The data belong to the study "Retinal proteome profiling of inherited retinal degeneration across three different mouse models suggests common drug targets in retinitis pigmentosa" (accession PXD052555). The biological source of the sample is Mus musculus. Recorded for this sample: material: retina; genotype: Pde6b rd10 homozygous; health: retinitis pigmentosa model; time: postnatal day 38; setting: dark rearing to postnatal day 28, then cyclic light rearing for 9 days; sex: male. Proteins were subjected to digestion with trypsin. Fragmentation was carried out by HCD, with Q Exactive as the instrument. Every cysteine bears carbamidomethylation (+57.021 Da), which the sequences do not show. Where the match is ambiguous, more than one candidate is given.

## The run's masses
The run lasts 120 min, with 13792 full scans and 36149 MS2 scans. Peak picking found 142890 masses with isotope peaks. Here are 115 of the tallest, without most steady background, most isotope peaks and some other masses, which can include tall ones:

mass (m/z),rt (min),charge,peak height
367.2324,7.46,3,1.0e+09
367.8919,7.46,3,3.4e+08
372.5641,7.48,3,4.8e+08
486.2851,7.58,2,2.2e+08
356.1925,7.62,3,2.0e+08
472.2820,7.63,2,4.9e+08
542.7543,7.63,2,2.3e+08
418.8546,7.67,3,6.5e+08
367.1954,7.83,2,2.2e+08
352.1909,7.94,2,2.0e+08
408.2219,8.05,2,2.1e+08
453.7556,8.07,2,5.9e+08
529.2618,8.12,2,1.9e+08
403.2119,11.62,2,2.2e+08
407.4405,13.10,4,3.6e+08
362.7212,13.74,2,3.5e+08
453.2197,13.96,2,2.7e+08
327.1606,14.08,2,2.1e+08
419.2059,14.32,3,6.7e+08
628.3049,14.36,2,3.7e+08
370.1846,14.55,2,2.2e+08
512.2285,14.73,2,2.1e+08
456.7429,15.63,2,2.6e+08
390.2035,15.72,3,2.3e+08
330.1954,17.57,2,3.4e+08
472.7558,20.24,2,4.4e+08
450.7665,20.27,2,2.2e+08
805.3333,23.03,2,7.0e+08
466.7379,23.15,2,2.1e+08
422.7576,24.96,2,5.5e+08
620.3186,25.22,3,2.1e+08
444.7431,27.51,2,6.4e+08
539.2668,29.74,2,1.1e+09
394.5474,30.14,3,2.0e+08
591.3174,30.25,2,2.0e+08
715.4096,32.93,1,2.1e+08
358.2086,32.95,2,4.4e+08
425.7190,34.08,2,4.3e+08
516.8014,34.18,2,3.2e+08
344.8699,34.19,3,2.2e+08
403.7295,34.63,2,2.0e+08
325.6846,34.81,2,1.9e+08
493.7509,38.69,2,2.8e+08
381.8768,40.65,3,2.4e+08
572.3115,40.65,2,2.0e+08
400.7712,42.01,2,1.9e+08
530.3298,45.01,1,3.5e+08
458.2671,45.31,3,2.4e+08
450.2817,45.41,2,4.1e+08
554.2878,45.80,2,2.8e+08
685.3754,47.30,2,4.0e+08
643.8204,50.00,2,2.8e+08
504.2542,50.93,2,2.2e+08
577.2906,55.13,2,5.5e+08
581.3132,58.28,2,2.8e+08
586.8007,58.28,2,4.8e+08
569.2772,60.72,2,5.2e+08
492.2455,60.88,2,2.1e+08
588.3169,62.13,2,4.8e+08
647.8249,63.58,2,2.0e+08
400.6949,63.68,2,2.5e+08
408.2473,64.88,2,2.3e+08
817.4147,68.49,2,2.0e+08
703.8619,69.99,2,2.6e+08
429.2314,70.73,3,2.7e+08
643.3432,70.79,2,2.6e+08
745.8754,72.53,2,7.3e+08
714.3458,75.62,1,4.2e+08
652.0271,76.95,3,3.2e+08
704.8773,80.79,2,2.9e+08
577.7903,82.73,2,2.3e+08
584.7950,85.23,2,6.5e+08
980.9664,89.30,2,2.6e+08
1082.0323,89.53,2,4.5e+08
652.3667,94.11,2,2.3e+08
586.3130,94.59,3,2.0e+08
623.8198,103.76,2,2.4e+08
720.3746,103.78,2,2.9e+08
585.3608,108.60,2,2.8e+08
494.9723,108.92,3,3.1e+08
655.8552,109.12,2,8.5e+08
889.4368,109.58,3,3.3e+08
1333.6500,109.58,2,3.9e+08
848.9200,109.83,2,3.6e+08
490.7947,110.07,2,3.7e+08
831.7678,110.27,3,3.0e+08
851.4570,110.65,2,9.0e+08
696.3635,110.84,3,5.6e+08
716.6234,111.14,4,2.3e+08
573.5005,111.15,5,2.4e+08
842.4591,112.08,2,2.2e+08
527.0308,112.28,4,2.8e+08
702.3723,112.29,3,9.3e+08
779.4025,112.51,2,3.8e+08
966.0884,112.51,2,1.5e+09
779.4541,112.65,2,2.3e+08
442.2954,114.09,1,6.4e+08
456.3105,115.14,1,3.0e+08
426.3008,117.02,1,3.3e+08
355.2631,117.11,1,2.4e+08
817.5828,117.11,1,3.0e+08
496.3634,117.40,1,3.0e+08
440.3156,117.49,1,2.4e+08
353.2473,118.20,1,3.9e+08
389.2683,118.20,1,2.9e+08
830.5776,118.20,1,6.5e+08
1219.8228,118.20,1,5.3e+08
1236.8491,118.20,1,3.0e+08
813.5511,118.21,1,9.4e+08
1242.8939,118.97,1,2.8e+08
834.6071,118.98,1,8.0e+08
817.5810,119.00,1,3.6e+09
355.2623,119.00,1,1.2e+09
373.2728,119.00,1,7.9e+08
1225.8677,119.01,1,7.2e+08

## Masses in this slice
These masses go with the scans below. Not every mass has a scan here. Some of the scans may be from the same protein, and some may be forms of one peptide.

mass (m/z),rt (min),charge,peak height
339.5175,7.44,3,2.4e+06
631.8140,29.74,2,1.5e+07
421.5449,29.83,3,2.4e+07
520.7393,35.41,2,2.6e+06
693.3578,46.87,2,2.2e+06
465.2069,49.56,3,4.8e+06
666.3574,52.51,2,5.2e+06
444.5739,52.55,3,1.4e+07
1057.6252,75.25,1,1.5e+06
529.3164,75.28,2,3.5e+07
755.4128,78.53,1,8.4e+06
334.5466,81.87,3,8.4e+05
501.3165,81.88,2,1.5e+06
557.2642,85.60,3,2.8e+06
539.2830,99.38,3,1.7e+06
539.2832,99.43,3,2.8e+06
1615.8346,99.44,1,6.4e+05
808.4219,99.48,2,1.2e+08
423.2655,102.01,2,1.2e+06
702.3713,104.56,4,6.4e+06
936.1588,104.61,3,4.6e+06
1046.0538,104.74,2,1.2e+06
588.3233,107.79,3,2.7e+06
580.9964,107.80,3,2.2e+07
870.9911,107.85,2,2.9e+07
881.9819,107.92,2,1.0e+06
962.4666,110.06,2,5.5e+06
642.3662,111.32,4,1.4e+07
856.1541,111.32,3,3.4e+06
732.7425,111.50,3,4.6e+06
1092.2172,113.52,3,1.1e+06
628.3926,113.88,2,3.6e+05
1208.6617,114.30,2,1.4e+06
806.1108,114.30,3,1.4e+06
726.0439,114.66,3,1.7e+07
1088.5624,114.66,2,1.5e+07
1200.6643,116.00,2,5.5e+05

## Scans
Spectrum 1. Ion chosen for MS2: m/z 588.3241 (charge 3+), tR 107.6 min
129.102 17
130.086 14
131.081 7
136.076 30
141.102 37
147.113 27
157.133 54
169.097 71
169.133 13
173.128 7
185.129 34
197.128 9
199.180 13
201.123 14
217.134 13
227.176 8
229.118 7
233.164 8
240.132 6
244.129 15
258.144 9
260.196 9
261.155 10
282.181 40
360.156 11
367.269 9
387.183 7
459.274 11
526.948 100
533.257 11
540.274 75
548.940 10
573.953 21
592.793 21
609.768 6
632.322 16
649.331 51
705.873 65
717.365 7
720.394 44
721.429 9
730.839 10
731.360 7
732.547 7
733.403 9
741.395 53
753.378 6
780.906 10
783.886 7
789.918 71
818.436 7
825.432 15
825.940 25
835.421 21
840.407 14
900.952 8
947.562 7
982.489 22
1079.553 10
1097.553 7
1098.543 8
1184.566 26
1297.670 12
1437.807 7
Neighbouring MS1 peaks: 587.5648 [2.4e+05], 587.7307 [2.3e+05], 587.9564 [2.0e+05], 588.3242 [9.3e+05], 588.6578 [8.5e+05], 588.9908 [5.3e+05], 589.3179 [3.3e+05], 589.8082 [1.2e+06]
Interpretation: no reliable match

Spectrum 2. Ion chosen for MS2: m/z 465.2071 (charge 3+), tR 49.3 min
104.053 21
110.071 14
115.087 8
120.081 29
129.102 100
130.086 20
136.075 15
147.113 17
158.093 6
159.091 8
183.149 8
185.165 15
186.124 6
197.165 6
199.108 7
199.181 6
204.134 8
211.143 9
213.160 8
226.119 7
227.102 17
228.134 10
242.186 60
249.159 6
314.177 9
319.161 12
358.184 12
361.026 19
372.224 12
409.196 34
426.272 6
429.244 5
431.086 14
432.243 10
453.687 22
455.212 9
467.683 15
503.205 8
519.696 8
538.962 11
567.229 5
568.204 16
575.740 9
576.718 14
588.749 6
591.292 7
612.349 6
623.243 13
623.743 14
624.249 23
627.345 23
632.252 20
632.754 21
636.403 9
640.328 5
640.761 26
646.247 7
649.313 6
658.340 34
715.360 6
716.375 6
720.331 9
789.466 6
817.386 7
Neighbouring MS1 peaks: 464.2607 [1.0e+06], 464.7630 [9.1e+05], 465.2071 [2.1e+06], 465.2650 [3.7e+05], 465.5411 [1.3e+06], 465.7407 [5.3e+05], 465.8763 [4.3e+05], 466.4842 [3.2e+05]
Interpretation: INVYYNEAAGNK plus a calcium ion in place of two protons (+37.947 Da), site not determined (tentative)
Peak annotations: 129.102: y(1)-H2O; 130.086: y(1)-NH3; 136.075: Imm-Y; 147.113: y(1); 228.134: b(2); 632.252: y(11)-NH3++; 632.754: y(11)-NH3++ 13C; 640.761: y(11)++

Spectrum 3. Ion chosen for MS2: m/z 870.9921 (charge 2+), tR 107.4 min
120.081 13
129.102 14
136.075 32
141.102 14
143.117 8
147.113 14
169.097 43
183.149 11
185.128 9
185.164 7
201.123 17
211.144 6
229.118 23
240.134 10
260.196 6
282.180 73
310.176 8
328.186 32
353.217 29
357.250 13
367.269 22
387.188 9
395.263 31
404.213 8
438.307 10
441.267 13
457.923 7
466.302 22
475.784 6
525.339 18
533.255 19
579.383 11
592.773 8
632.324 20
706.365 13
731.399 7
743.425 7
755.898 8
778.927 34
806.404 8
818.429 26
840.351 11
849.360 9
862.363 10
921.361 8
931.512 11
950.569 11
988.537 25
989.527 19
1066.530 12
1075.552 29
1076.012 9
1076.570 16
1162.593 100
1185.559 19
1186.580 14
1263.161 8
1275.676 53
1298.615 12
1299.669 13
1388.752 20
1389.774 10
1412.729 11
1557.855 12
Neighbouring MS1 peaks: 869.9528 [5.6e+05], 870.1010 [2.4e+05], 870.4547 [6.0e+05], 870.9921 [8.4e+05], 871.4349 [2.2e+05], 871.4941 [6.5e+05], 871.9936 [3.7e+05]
Interpretation: IAPALISSGISVVEQEK (firm)
Peak annotations: 129.102: y(1)-H2O; 141.102: int(AP-CO); 147.113: y(1); 169.097: int(AP); 185.128: b(2); 201.123: int(IS); 229.118: int(VE); 240.134: int(APA); 282.180: b(3); 310.176: int(VVE-H2O); 328.186: int(VVE); 353.217: b(4); 387.188: y(3)-NH3; 395.263: int(PALI); 404.213: y(3); 438.307: a(5); 466.302: b(5); 533.255: y(4); 579.383: b(6); 632.324: y(5); 731.399: y(6); 778.927: y(15)++; 818.429: y(7); 931.512: y(8); 988.537: y(9); 1075.552: y(10); 1162.593: y(11); 1275.676: y(12); 1388.752: y(13)

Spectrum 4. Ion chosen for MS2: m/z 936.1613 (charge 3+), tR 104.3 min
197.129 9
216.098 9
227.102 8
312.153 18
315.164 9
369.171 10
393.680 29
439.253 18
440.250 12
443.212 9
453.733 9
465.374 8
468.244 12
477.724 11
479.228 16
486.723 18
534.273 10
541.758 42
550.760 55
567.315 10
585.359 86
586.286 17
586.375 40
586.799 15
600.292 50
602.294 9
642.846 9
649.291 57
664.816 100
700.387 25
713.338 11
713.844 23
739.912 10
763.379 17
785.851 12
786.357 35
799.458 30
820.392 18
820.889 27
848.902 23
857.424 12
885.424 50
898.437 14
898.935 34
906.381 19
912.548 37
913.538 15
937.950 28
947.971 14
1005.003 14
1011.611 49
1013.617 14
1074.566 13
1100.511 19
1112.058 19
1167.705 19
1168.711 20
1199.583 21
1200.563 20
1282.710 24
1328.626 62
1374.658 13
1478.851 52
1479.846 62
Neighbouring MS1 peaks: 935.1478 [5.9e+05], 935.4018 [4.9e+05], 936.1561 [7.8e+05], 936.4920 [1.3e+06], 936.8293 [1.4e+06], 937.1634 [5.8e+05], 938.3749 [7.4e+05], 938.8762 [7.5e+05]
Interpretation: RDYVDHVSQVEPVDGVVLVDPELVK (firm)
Peak annotations: 197.129: int(PV); 216.098: int(SQ); 227.102: int(EP); 312.153: int(PVD); 315.164: int(VSQ); 393.680: b(6)++; 439.253: int(PELV); 443.212: b(7)++; 468.244: int(PVDGV); 477.724: b(8)-H2O++; 486.723: b(8)++; 534.273: b(4); 541.758: b(9)-H2O++; 550.760: b(9)++; 567.315: int(PVDGVV); 585.359: y(5); 600.292: b(10)++; 649.291: b(5); 664.816: b(11)++; 700.387: y(6); 713.338: b(12)++; 739.912: y(14)++; 786.357: b(6); 799.458: y(7); 820.392: b(14)++; 820.889: b(14)++ 13C; 848.902: b(15)++; 857.424: a(7); 885.424: b(7); 898.437: b(16)++; 912.548: y(8); 947.971: b(17)++; 1011.611: y(9); 1100.511: b(9); 1167.705: y(11); 1168.711: y(11) 13C; 1199.583: b(10); 1282.710: y(12); 1328.626: b(11); 1478.851: y(14); 1479.846: y(14) 13C

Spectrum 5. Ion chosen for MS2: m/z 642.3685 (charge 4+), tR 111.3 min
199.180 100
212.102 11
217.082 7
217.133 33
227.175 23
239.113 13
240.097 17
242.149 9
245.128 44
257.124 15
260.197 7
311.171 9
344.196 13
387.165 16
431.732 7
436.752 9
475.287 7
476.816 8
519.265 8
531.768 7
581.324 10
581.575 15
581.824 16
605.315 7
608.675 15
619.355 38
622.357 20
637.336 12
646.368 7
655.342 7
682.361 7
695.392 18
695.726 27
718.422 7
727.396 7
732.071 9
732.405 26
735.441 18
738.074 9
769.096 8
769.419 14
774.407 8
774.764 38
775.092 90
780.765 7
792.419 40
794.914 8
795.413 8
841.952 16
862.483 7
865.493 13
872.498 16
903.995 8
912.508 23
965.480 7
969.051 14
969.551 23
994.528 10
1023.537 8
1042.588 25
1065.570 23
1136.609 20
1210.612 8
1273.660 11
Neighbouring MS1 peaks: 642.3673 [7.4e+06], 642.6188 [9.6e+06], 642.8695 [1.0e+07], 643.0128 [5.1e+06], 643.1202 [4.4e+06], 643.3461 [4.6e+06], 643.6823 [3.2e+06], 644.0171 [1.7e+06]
Interpretation: LIQQFLTLRPDQQLHIFNTLK (firm)
Peak annotations: 199.180: a(2); 227.175: b(2); 260.197: y(2); 436.752: y(7)++; 475.287: y(4); 608.675: y(15)+++; 622.357: y(5); 646.368: y(16)+++; 695.392: y(17)+++; 695.726: y(17)+++ 13C; 727.396: y(12)++; 735.441: y(6); 738.074: y(18)+++; 780.765: y(19)+++; 872.498: y(7); 903.995: y(15)-NH3++; 912.508: y(15)++; 969.051: y(16)++; 969.551: y(16)++ 13C; 1042.588: y(17)++

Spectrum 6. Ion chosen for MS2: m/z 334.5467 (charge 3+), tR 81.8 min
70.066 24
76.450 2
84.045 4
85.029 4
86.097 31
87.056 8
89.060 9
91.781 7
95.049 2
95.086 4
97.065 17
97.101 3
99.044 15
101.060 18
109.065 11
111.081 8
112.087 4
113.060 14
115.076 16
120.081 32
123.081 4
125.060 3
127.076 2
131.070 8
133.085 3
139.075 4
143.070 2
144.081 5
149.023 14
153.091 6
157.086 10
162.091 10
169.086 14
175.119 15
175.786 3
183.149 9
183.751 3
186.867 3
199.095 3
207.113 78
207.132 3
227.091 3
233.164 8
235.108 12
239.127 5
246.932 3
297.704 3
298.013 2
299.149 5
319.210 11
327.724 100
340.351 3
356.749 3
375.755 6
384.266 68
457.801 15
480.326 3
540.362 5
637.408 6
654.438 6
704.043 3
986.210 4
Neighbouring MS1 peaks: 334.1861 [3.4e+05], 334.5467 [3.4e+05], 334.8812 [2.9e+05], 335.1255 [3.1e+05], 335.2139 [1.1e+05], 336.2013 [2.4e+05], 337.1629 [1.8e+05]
Interpretation: SFLPLLRR (firm)
Peak annotations: 70.066: Imm-P; 86.097: Imm-L/I; 112.087: Imm-R-NH3; 120.081: Imm-F; 175.119: y(1); 207.113: a(2); 235.108: b(2); 319.210: y(5)-NH3++; 327.724: y(5)++; 375.755: y(6)-NH3++; 384.266: y(6)++; 457.801: y(7)++; 480.326: int(PLLR); 540.362: y(4)-NH3; 637.408: y(5)-NH3; 654.438: y(5)

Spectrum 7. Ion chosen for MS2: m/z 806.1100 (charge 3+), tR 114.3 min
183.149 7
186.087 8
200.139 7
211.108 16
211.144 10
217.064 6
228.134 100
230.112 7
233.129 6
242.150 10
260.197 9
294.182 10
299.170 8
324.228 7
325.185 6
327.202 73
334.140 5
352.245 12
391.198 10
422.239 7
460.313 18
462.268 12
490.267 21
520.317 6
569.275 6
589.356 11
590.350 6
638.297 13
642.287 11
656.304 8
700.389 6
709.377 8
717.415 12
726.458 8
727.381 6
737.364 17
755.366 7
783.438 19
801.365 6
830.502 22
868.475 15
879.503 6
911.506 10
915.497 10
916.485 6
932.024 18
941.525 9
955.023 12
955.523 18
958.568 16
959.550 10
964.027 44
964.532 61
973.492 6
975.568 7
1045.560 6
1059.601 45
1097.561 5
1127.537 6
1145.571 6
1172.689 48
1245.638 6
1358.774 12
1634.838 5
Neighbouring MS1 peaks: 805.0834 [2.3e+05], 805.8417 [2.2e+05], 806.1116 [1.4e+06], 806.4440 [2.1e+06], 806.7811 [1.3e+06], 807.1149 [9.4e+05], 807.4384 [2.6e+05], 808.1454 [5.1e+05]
Interpretation: VQVYPPVGAM(ox)SVLTQLQESLLK (firm)
Peak annotations: 200.139: a(2); 211.108: b(2)-NH3; 228.134: b(2); 230.112: int(TQ); 242.150: int(QL); 260.197: y(2); 294.182: int(PPV); 325.185: int(PVGA); 327.202: b(3); 391.198: int(QVY); 422.239: int(PPVGA); 460.313: y(4); 462.268: a(4); 490.267: b(4); 569.275: int(PPVGAM(ox)); 589.356: y(5); 700.389: y(6)-NH3; 717.415: y(6); 783.438: b(7); 830.502: y(7); 911.506: b(9); 915.497: y(17)++; 941.525: y(8)-NH3; 955.023: y(18)-H2O++; 955.523: y(18)-NH3++; 958.568: y(8); 964.027: y(18)++; 964.532: y(18)++ 13C; 1045.560: y(19)++; 1059.601: y(9); 1127.537: b(11)-H2O; 1145.571: b(11); 1172.689: y(10); 1358.774: y(12)

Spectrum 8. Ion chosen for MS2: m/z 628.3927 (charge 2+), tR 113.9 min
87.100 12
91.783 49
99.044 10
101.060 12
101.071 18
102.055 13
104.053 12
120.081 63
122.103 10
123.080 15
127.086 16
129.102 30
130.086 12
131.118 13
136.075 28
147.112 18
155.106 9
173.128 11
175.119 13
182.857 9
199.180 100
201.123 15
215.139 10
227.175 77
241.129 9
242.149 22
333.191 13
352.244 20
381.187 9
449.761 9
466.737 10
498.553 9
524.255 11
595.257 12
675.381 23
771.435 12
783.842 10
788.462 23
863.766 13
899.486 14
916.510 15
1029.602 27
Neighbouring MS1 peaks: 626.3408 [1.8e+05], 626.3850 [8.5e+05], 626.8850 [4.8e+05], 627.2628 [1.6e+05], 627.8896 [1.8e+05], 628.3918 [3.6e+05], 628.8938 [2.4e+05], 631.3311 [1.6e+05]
Interpretation: LLLQLLTQWK (firm)
Peak annotations: 101.071: Imm-Q; 129.102: y(1)-H2O; 130.086: y(1)-NH3; 147.112: y(1); 199.180: a(2); 215.139: int(LT); 227.175: b(2); 242.149: int(LQ); 333.191: y(2); 449.761: y(7)-H2O++; 675.381: y(5); 771.435: y(6)-NH3; 788.462: y(6); 899.486: y(7)-NH3; 916.510: y(7); 1029.602: y(8)

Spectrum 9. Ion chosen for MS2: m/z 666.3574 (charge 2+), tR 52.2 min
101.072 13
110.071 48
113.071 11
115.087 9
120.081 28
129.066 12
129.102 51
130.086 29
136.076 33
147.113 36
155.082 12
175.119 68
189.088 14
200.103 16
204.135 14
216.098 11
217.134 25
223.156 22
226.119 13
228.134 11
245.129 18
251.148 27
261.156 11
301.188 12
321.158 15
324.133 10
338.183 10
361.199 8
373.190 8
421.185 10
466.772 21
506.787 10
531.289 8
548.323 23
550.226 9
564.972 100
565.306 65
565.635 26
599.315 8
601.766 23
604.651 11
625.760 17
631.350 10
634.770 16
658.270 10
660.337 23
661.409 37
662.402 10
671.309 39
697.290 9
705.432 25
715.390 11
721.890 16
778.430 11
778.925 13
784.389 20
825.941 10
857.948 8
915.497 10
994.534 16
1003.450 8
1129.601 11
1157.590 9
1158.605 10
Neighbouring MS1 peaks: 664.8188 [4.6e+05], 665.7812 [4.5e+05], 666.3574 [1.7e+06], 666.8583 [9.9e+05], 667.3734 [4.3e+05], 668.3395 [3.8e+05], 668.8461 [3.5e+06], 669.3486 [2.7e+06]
Interpretation: AGAAERDLPLYR (firm)
Peak annotations: 101.072: a(2); 129.066: b(2); 136.076: Imm-Y; 175.119: y(1); 200.103: b(3); 321.158: y(2)-NH3; 338.183: y(2); 466.772: y(7)++; 531.289: y(8)++; 548.323: y(4); 661.409: y(5); 671.309: b(7); 784.389: b(8); 915.497: y(7)-NH3; 994.534: b(10); 1129.601: a(11); 1157.590: b(11)

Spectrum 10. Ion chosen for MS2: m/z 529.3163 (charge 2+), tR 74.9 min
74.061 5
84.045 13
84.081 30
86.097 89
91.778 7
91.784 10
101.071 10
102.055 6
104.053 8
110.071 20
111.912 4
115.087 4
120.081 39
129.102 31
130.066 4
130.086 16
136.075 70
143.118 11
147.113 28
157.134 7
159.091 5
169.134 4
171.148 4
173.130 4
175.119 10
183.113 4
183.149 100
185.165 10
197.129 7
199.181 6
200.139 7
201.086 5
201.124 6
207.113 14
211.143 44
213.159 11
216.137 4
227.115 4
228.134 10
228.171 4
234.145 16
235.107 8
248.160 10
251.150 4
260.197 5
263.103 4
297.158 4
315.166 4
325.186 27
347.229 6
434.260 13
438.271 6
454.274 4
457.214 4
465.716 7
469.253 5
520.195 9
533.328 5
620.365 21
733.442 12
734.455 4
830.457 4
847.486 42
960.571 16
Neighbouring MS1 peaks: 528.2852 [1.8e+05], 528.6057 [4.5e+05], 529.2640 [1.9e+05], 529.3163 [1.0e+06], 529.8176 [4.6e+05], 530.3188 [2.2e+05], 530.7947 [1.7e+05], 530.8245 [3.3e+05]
Interpretation: PLNLSVSLSK (firm)
Peak annotations: 84.081: Imm-K-NH3; 86.097: Imm-L/I; 129.102: y(1)-H2O; 130.086: y(1)-NH3; 147.113: y(1); 173.130: int(LS-CO); 183.113: int(LS-H2O); 183.149: a(2); 200.139: int(LN-CO); 201.124: int(LS); 211.143: b(2); 216.137: y(2)-H2O; 228.134: int(LN); 234.145: y(2); 297.158: int(NLS-H2O); 315.166: int(NLS); 325.186: b(3); 347.229: y(3); 434.260: y(4); 438.271: b(4); 533.328: y(5); 620.365: y(6); 733.442: y(7); 830.457: y(8)-NH3; 847.486: y(8); 960.571: y(9)

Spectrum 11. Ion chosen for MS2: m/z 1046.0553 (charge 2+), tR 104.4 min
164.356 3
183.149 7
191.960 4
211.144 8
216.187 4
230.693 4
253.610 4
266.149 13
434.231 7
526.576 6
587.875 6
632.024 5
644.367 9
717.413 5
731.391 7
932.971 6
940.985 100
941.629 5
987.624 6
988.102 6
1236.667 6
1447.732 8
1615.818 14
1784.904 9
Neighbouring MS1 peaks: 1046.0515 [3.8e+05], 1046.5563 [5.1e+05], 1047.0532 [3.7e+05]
Interpretation: PLPPAPAPDEYLVSPITGEK (good)
Peak annotations: 183.149: a(2); 211.144: b(2); 266.149: int(PPA); 434.231: y(4); 644.367: b(7); 731.391: y(7); 940.985: y(18)++; 1447.732: b(14); 1615.818: y(15)

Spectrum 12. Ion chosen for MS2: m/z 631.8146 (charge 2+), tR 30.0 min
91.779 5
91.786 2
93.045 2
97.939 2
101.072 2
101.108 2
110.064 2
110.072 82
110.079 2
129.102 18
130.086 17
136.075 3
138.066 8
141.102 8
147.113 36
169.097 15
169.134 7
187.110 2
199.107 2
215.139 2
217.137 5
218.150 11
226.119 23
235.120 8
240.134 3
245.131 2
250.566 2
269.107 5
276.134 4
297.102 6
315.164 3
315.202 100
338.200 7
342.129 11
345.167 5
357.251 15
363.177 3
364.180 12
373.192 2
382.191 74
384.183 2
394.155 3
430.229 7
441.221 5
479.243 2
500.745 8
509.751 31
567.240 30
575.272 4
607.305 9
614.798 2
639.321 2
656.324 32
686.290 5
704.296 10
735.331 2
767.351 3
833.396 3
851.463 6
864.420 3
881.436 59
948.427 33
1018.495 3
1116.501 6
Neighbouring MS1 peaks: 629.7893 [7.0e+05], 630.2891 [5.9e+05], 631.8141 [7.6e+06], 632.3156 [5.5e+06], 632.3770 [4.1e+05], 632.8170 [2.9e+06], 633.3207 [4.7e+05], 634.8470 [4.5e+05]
Interpretation: LMHPQPEDPAK (firm)
Peak annotations: 101.072: Imm-Q; 101.108: Imm-K; 110.072: Imm-H; 129.102: y(1)-H2O; 130.086: y(1)-NH3; 141.102: int(PA-CO); 147.113: y(1); 169.097: int(PA); 217.137: a(2); 218.150: y(2); 226.119: int(PQ); 235.120: int(HP); 245.131: b(2); 269.107: int(MH); 315.202: y(3); 342.129: int(PED); 363.177: int(HPQ); 364.180: b(3)-H2O; 382.191: b(3); 384.183: y(7)-NH3++; 430.229: y(4); 441.221: y(8)++; 479.243: b(4); 500.745: y(9)-H2O++; 509.751: y(9)++; 567.240: int(PQPED); 575.272: y(10)++; 607.305: b(5); 656.324: y(6); 767.351: y(7)-NH3; 833.396: b(7); 881.436: y(8); 948.427: b(8); 1018.495: y(9)

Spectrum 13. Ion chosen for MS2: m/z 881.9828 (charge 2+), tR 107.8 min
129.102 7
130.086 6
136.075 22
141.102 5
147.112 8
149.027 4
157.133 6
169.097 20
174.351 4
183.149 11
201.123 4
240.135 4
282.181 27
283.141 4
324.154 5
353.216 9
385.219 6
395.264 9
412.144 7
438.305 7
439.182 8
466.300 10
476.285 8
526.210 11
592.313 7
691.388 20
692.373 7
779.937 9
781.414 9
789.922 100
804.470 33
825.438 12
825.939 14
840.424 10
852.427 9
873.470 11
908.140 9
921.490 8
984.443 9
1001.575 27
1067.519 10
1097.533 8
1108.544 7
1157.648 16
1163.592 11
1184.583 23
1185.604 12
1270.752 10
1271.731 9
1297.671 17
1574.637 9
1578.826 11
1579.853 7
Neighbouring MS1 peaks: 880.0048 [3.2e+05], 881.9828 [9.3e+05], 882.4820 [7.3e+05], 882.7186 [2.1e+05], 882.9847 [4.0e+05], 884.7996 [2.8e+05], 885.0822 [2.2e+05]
Against scan 3, this peptide measures about 21.98 Da heavier. Shared peaks include that scan's b(3), b(4), b(5) and y(1). Moved by the same mass, divided by the ion's charge: scan 3's y(7) to 840.424, y(10) to 1097.533, y(11) to 1184.583, y(12) to 1297.671, y(15)++ to 789.922.
Interpretation: IAPALISSGISVVEQEK, carrying a sodium ion in place of a proton (+21.982 Da) at an undetermined site (good)
Peak annotations: 129.102: y(1)-H2O; 130.086: y(1)-NH3; 141.102: int(AP-CO); 147.112: y(1); 157.133: a(2); 169.097: int(AP); 201.123: int(IS); 240.135: int(APA); 282.181: b(3); 353.216: b(4); 395.264: int(PALI); 438.305: a(5); 466.300: b(5); 781.414: y(15)-NH3++; 789.922: y(15)++; 825.438: y(16)++; 825.939: y(16)++ 13C; 840.424: y(7); 873.470: prec-NH3++; 1097.533: y(10); 1184.583: y(11); 1297.671: y(12); 1578.826: y(15)

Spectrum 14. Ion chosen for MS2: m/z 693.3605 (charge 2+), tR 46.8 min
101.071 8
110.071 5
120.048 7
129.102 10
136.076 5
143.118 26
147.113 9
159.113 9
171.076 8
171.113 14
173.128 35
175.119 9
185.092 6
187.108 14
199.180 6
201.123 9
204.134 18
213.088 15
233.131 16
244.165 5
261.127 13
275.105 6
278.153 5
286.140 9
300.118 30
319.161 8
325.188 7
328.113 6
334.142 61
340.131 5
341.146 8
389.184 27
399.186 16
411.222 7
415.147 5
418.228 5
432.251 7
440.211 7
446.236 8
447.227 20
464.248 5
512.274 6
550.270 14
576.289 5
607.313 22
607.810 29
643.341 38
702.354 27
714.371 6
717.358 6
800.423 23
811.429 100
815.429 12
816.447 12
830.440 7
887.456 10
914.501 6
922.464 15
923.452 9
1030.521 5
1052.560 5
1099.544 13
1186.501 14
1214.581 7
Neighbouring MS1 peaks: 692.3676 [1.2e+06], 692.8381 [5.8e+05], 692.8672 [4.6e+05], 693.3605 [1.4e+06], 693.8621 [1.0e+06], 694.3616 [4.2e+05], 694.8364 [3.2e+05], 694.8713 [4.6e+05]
Interpretation: SVM(ox)LQPAPQDVGK (firm)
Peak annotations: 101.071: Imm-Q; 129.102: y(1)-H2O; 147.113: y(1); 159.113: a(2); 187.108: b(2); 204.134: y(2); 334.142: b(3); 341.146: int(PQD); 389.184: int(M(ox)LQ); 418.228: y(4); 440.211: int(PQDV); 447.227: b(4); 643.341: y(6); 714.371: y(7); 811.429: y(8); 922.464: y(9)-NH3; 1052.560: y(10)

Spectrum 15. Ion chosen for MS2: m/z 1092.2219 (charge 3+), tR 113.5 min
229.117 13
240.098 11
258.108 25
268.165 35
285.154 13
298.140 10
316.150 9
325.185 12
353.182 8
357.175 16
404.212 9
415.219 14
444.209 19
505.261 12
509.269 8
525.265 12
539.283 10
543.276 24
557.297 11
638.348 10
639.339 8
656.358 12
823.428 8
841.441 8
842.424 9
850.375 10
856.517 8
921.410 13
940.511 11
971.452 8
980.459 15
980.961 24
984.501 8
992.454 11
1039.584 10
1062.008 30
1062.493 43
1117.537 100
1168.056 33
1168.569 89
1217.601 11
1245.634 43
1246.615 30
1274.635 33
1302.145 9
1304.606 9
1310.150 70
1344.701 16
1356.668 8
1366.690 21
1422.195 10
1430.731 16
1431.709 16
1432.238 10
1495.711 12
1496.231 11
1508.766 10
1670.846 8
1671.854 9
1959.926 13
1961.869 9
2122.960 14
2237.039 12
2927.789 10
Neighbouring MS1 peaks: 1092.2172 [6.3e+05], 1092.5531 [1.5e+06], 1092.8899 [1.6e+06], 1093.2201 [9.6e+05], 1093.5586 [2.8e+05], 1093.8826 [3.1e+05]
Interpretation: VSVEQIANVVLYSSDYYVKPVASEETQEK (firm)
Peak annotations: 229.117: int(VE); 240.098: int(EQ-H2O); 258.108: int(EQ); 268.165: b(3)-H2O; 285.154: int(ANV); 298.140: int(SVE-H2O); 316.150: int(SVE); 357.175: int(VEQ); 404.212: y(3); 415.219: b(4); 444.209: int(SVEQ); 505.261: y(4); 525.265: b(5)-H2O; 543.276: b(5); 638.348: b(6)-H2O; 639.339: b(6)-NH3; 656.358: b(6); 823.428: b(8)-H2O; 841.441: b(8); 850.375: y(7); 921.410: y(8); 940.511: b(9); 971.452: y(17)-H2O++; 980.459: y(17)++; 980.961: y(17)++ 13C; 1039.584: b(10); 1062.008: y(18)++; 1117.537: y(10); 1168.056: y(20)++; 1217.601: y(21)++; 1245.634: y(11); 1274.635: y(22)++; 1310.150: y(23)++; 1344.701: y(12); 1366.690: y(24)++; 1422.195: y(25)-NH3++; 1430.731: y(25)++; 1670.846: y(14); 1671.854: y(14) 13C; 1959.926: y(17); 2122.960: y(18)

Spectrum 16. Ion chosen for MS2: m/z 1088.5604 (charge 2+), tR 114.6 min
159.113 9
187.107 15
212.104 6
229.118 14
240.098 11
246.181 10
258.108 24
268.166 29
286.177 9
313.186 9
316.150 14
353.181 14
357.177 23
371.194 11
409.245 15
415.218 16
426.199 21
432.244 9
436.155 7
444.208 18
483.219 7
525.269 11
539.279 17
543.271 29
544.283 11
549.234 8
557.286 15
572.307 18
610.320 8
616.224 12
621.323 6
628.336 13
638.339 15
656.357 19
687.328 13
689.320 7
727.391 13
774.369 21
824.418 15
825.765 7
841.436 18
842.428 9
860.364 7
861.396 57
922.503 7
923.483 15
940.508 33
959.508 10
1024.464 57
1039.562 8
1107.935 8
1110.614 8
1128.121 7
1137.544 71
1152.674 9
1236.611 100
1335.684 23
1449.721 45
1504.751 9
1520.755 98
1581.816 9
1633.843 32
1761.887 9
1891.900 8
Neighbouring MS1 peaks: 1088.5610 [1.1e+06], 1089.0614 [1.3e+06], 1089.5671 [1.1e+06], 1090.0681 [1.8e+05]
Against scan 15, this peptide measures about 1098.54 Da lighter. The peaks in common include that scan's b(4), b(5), b(6), b(8), b(9) and b(10). Moved by the same mass: that scan's y(14) to 572.307 (y(4) here), y(17) to 861.396 (y(7) here).
Interpretation: VSVEQIANVVLYSSDYYVK (firm)
Peak annotations: 159.113: a(2); 187.107: b(2); 229.118: int(VE); 240.098: int(EQ-H2O); 246.181: y(2); 258.108: int(EQ); 268.166: b(3)-H2O; 286.177: b(3); 313.186: int(QIA); 316.150: int(SVE); 353.181: int(EQI-H2O); 357.177: int(VEQ); 371.194: int(EQI); 409.245: y(3); 415.218: b(4); 426.199: int(YYV); 444.208: int(SVEQ); 525.269: b(5)-H2O; 543.271: b(5); 572.307: y(4); 638.339: b(6)-H2O; 656.357: b(6); 687.328: y(5); 727.391: b(7); 774.369: y(6); 824.418: b(8)-NH3; 841.436: b(8); 861.396: y(7); 922.503: b(9)-H2O; 923.483: b(9)-NH3; 940.508: b(9); 1024.464: y(8); 1039.562: b(10); 1137.544: y(9); 1152.674: b(11); 1236.611: y(10); 1335.684: y(11); 1449.721: y(12); 1520.755: y(13); 1633.843: y(14); 1761.887: y(15)

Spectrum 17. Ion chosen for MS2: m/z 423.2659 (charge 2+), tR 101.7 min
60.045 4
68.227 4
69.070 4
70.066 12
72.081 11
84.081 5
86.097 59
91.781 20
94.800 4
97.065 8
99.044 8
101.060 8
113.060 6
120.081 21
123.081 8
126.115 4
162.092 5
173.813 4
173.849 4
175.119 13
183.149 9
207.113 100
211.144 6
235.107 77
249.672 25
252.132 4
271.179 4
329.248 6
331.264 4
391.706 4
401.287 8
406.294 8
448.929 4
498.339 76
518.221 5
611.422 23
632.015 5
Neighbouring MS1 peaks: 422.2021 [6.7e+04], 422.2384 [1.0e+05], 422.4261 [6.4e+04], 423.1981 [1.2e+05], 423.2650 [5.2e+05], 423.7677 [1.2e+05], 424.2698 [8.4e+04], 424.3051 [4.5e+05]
Relative to scan 6, the neutral mass is about 156.10 Da lighter. Recurring here: that scan's b(2) and y(1). Shifted by that mass, divided by the ion's charge: that scan's y(5) to 498.339 (y(4) here), y(5)++ to 249.672 (y(4)++ here).
Interpretation: SFLPLLR (fair); or SFIPLLR (speculative)
Peak annotations, assuming the first: 60.045: a(1); 70.066: Imm-P; 86.097: Imm-L/I; 120.081: Imm-F; 175.119: y(1); 183.149: int(LP-CO); 207.113: a(2); 211.144: int(LP); 235.107: b(2); 249.672: y(4)++; 271.179: y(2)-NH3; 401.287: y(3); 498.339: y(4); 611.422: y(5)

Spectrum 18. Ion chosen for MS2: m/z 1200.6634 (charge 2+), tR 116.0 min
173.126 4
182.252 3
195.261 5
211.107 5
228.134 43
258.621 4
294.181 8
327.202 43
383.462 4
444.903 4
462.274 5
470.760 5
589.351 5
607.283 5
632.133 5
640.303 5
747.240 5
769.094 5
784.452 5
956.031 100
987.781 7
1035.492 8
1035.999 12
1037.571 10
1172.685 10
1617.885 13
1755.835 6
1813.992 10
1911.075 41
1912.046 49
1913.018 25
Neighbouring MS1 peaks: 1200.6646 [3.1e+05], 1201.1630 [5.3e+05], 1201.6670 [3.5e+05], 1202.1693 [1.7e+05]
Compared with scan 7, the neutral mass is about 16.00 Da lighter. Recurring here: scan 7's b(2), b(3), y(5) and y(10). Moved by the same mass, divided by the ion's charge: that scan's y(18)++ to 956.031, y(19)++ to 1037.571.
Interpretation: VQVYPPVGAMSVLTQLQESLLK (good)
Peak annotations: 211.107: b(2)-NH3; 228.134: b(2); 294.181: int(PPV); 327.202: b(3); 589.351: y(5); 956.031: y(18)++; 1037.571: y(19)++; 1172.685: y(10); 1617.885: y(15); 1813.992: y(17); 1911.075: y(18)

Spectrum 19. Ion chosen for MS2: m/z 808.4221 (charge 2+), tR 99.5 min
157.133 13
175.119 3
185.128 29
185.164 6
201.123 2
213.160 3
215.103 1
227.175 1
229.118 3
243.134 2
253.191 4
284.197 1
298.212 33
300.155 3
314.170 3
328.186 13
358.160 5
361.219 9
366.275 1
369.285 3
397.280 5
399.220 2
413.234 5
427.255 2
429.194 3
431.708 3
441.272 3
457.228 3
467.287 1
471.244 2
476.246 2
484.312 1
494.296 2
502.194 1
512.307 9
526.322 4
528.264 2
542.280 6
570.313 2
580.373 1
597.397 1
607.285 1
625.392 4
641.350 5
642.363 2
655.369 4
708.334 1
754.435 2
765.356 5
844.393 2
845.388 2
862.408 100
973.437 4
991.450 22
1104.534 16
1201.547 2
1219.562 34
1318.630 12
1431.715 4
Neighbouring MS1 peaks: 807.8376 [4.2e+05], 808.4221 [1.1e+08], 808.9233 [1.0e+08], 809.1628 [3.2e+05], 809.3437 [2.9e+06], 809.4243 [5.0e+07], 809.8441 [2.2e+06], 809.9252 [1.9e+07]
Interpretation: AILVDLEPGTMDSVR (firm)
Peak annotations: 157.133: a(2); 175.119: y(1); 185.128: b(2); 185.164: int(LV-CO); 201.123: int(DL-CO); 213.160: int(LV); 215.103: int(VD); 227.175: int(IL); 229.118: int(DL); 243.134: int(LE); 298.212: b(3); 328.186: int(LVD); 358.160: int(DLE); 361.219: y(3); 369.285: a(4); 397.280: b(4); 431.708: y(8)++; 441.272: int(ILVD); 457.228: int(VDLE); 476.246: y(4); 484.312: a(5); 494.296: b(5)-H2O; 502.194: int(PGTMD); 512.307: b(5); 597.397: a(6); 607.285: y(5); 625.392: b(6); 708.334: y(6); 754.435: b(7); 765.356: y(7); 844.393: y(8)-H2O; 845.388: y(8)-NH3; 862.408: y(8); 973.437: y(9)-H2O; 991.450: y(9); 1104.534: y(10); 1201.547: y(11)-H2O; 1219.562: y(11); 1318.630: y(12); 1431.715: y(13)

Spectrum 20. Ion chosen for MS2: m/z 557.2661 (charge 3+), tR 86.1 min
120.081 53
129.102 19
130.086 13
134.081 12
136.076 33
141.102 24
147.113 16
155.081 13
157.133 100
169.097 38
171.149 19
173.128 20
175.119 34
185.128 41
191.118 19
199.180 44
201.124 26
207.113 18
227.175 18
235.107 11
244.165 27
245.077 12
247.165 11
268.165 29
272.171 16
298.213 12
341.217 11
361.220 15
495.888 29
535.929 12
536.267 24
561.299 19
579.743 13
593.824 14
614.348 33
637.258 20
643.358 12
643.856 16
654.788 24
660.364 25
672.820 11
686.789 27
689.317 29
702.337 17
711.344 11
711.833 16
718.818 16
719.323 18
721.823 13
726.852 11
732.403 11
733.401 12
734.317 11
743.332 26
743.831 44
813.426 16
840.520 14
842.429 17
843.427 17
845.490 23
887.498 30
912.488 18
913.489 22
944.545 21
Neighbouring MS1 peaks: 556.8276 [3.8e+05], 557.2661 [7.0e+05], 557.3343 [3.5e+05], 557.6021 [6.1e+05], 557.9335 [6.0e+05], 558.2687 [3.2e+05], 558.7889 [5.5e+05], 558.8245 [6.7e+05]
Interpretation: none found

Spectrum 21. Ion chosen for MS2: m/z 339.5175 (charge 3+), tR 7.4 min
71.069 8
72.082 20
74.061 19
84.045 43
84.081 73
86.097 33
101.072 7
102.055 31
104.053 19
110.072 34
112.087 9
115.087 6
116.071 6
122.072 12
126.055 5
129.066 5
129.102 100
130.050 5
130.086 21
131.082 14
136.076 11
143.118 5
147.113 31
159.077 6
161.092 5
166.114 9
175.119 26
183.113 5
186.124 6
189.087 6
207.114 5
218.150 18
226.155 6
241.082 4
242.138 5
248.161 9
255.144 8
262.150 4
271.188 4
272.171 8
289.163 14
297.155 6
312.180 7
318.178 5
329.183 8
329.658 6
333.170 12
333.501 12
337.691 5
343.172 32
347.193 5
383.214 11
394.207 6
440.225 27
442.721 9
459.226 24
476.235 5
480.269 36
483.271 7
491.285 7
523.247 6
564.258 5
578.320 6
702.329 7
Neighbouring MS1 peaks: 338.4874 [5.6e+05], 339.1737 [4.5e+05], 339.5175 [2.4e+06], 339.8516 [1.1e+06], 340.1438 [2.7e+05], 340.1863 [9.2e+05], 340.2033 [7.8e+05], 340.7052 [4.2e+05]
Interpretation: ARDPPPAHR (firm)
Peak annotations: 110.072: Imm-H; 112.087: Imm-R-NH3; 175.119: y(1); 289.163: y(5)++; 312.180: y(2); 329.183: y(6)-NH3++; 337.691: y(6)++; 343.172: b(3); 383.214: y(3); 440.225: b(4); 480.269: y(4)

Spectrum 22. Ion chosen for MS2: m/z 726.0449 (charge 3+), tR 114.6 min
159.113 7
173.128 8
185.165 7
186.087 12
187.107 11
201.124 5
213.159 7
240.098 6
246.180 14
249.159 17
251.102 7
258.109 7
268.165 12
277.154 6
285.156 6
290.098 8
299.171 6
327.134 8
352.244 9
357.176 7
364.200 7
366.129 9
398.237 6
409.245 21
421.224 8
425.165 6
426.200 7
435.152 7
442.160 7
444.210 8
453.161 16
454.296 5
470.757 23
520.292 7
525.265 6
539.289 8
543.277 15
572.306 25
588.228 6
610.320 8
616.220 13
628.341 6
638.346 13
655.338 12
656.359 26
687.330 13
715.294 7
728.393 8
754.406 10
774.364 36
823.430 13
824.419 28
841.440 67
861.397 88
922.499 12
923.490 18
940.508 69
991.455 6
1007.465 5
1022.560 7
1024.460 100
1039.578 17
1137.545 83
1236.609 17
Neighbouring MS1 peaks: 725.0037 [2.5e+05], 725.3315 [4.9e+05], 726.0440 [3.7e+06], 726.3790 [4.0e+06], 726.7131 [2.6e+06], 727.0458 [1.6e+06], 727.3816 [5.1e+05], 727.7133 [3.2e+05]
The same neutral mass as scan 16, at another charge and at about the same time. Recurring here: that scan's y(3), y(4), y(5), y(6), y(7), y(8), y(9) and y(10).
Interpretation: VSVEQIANVVLYSSDYYVK (firm)
Peak annotations: 159.113: a(2); 185.165: int(VL-CO); 186.087: int(AN); 187.107: b(2); 213.159: int(VL); 240.098: int(EQ-H2O); 246.180: y(2); 249.159: int(LY-CO); 251.102: int(YS); 258.109: int(EQ); 268.165: b(3)-H2O; 277.154: int(LY); 285.156: int(ANV); 290.098: int(SSD); 299.171: int(IAN); 327.134: int(YY); 357.176: int(VEQ); 366.129: int(SDY); 398.237: int(IANV); 409.245: y(3); 426.200: int(YYV); 442.160: int(DYY); 444.210: int(SVEQ); 453.161: int(YSSD); 525.265: b(5)-H2O; 543.277: b(5); 572.306: y(4); 638.346: b(6)-H2O; 656.359: b(6); 687.330: y(5); 774.364: y(6); 823.430: b(8)-H2O; 824.419: b(8)-NH3; 841.440: b(8); 861.397: y(7); 922.499: b(9)-H2O; 923.490: b(9)-NH3; 940.508: b(9); 1024.460: y(8); 1039.578: b(10); 1137.545: y(9); 1236.609: y(10)

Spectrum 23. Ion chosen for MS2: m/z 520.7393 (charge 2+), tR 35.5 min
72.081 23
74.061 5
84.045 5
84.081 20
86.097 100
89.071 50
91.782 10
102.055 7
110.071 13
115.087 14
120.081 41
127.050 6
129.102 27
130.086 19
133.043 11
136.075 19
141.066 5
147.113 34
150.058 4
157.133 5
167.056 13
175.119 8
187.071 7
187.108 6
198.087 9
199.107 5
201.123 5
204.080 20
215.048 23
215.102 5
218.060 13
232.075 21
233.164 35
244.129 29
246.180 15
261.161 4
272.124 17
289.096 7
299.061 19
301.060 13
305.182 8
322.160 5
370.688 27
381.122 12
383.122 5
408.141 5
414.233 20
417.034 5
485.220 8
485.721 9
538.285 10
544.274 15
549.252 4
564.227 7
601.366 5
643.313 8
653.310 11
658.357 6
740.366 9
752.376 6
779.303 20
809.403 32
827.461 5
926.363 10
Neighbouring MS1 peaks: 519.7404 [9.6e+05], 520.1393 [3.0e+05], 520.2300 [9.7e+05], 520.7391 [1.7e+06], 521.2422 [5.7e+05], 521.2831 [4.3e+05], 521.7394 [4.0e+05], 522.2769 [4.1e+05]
Interpretation: ACGVDYEVK (firm)
Peak annotations: 72.081: Imm-V; 84.045: Imm-E-H2O; 84.081: Imm-K-NH3; 102.055: Imm-E; 129.102: y(1)-H2O; 130.086: y(1)-NH3; 133.043: Imm-C(cam); 136.075: Imm-Y; 147.113: y(1); 204.080: a(2); 232.075: b(2); 246.180: y(2); 272.124: int(GVD); 289.096: b(3); 408.141: int(DYE); 485.220: y(8)++; 485.721: y(8)++ 13C; 538.285: y(4); 653.310: y(5); 752.376: y(6); 809.403: y(7)

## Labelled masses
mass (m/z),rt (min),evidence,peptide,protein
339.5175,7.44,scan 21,ARDPPPAHR,Mtch1
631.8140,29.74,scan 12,LMHPQPEDPAK,Sag
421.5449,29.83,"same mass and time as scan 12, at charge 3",LMHPQPEDPAK,Sag
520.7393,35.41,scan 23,ACGVDYEVK,Arrb1
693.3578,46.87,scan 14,SVM(ox)LQPAPQDVGK,Sag
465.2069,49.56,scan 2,"INVYYNEAAGNK plus a calcium ion in place of two protons (+37.947 Da), site not determined (only a guess)","Tubb2a, if the peptide is right"
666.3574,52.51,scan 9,AGAAERDLPLYR,Eno2
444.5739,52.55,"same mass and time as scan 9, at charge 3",AGAAERDLPLYR,Eno2
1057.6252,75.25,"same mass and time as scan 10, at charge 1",PLNLSVSLSK,Sag
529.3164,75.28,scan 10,PLNLSVSLSK,Sag
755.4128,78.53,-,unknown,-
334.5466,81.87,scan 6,SFLPLLRR,Bdh1
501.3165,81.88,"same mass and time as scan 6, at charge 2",SFLPLLRR,Bdh1
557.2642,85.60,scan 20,unknown,-
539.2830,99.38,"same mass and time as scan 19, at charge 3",AILVDLEPGTMDSVR,Tubb2a (or a close relative)
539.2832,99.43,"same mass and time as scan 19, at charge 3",AILVDLEPGTMDSVR,Tubb2a (or a close relative)
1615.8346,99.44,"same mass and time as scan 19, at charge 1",AILVDLEPGTMDSVR,Tubb2a (or a close relative)
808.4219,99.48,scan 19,AILVDLEPGTMDSVR,Tubb2a (or a close relative)
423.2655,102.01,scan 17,SFLPLLR (I or L uncertain),Bdh1 (or a close relative)
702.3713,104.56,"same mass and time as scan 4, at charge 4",RDYVDHVSQVEPVDGVVLVDPELVK,Sag
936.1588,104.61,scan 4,RDYVDHVSQVEPVDGVVLVDPELVK,Sag
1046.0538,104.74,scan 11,PLPPAPAPDEYLVSPITGEK,Sf3a1
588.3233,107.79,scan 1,unknown,-
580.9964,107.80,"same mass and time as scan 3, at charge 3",IAPALISSGISVVEQEK,Eno2
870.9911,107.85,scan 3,IAPALISSGISVVEQEK,Eno2
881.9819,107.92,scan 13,IAPALISSGISVVEQEK + a sodium ion in place of a proton (+21.982 Da) (site open),Eno2
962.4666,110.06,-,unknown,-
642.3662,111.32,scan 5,LIQQFLTLRPDQQLHIFNTLK,Cds2
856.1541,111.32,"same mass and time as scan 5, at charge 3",LIQQFLTLRPDQQLHIFNTLK,Cds2
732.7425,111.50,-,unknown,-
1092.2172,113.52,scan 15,VSVEQIANVVLYSSDYYVKPVASEETQEK,Sag
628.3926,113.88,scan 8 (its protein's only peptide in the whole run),LLLQLLTQWK,Fry (rests on one peptide)
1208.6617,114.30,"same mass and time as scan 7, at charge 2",VQVYPPVGAM(ox)SVLTQLQESLLK,Sag
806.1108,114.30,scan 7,VQVYPPVGAM(ox)SVLTQLQESLLK,Sag
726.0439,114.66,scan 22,VSVEQIANVVLYSSDYYVK,Sag
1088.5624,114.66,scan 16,VSVEQIANVVLYSSDYYVK,Sag
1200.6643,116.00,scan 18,VQVYPPVGAMSVLTQLQESLLK,Sag

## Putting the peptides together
- Scans 3, 9 and 13: 2 peptides of Gamma-enolase (Eno2, P17183). These scans cover residues 73-89 and 121-132 of its 434 residues.
- Scans 4, 7, 10, 12, 14, 15, 16, 18 and 22: 7 peptides of S-arrestin (Sag, P20443). These scans cover residues 30-54, 89-110, 130-142, 203-212, 240-268 and 356-366 of its 403 residues.
- Scans 6 and 17: 2 peptides of D-beta-hydroxybutyrate dehydrogenase, mitochondrial (Bdh1, Q80XN0). These scans cover residues 178-185 of its 343 residues. 1 of the peptides could also come from a close relative.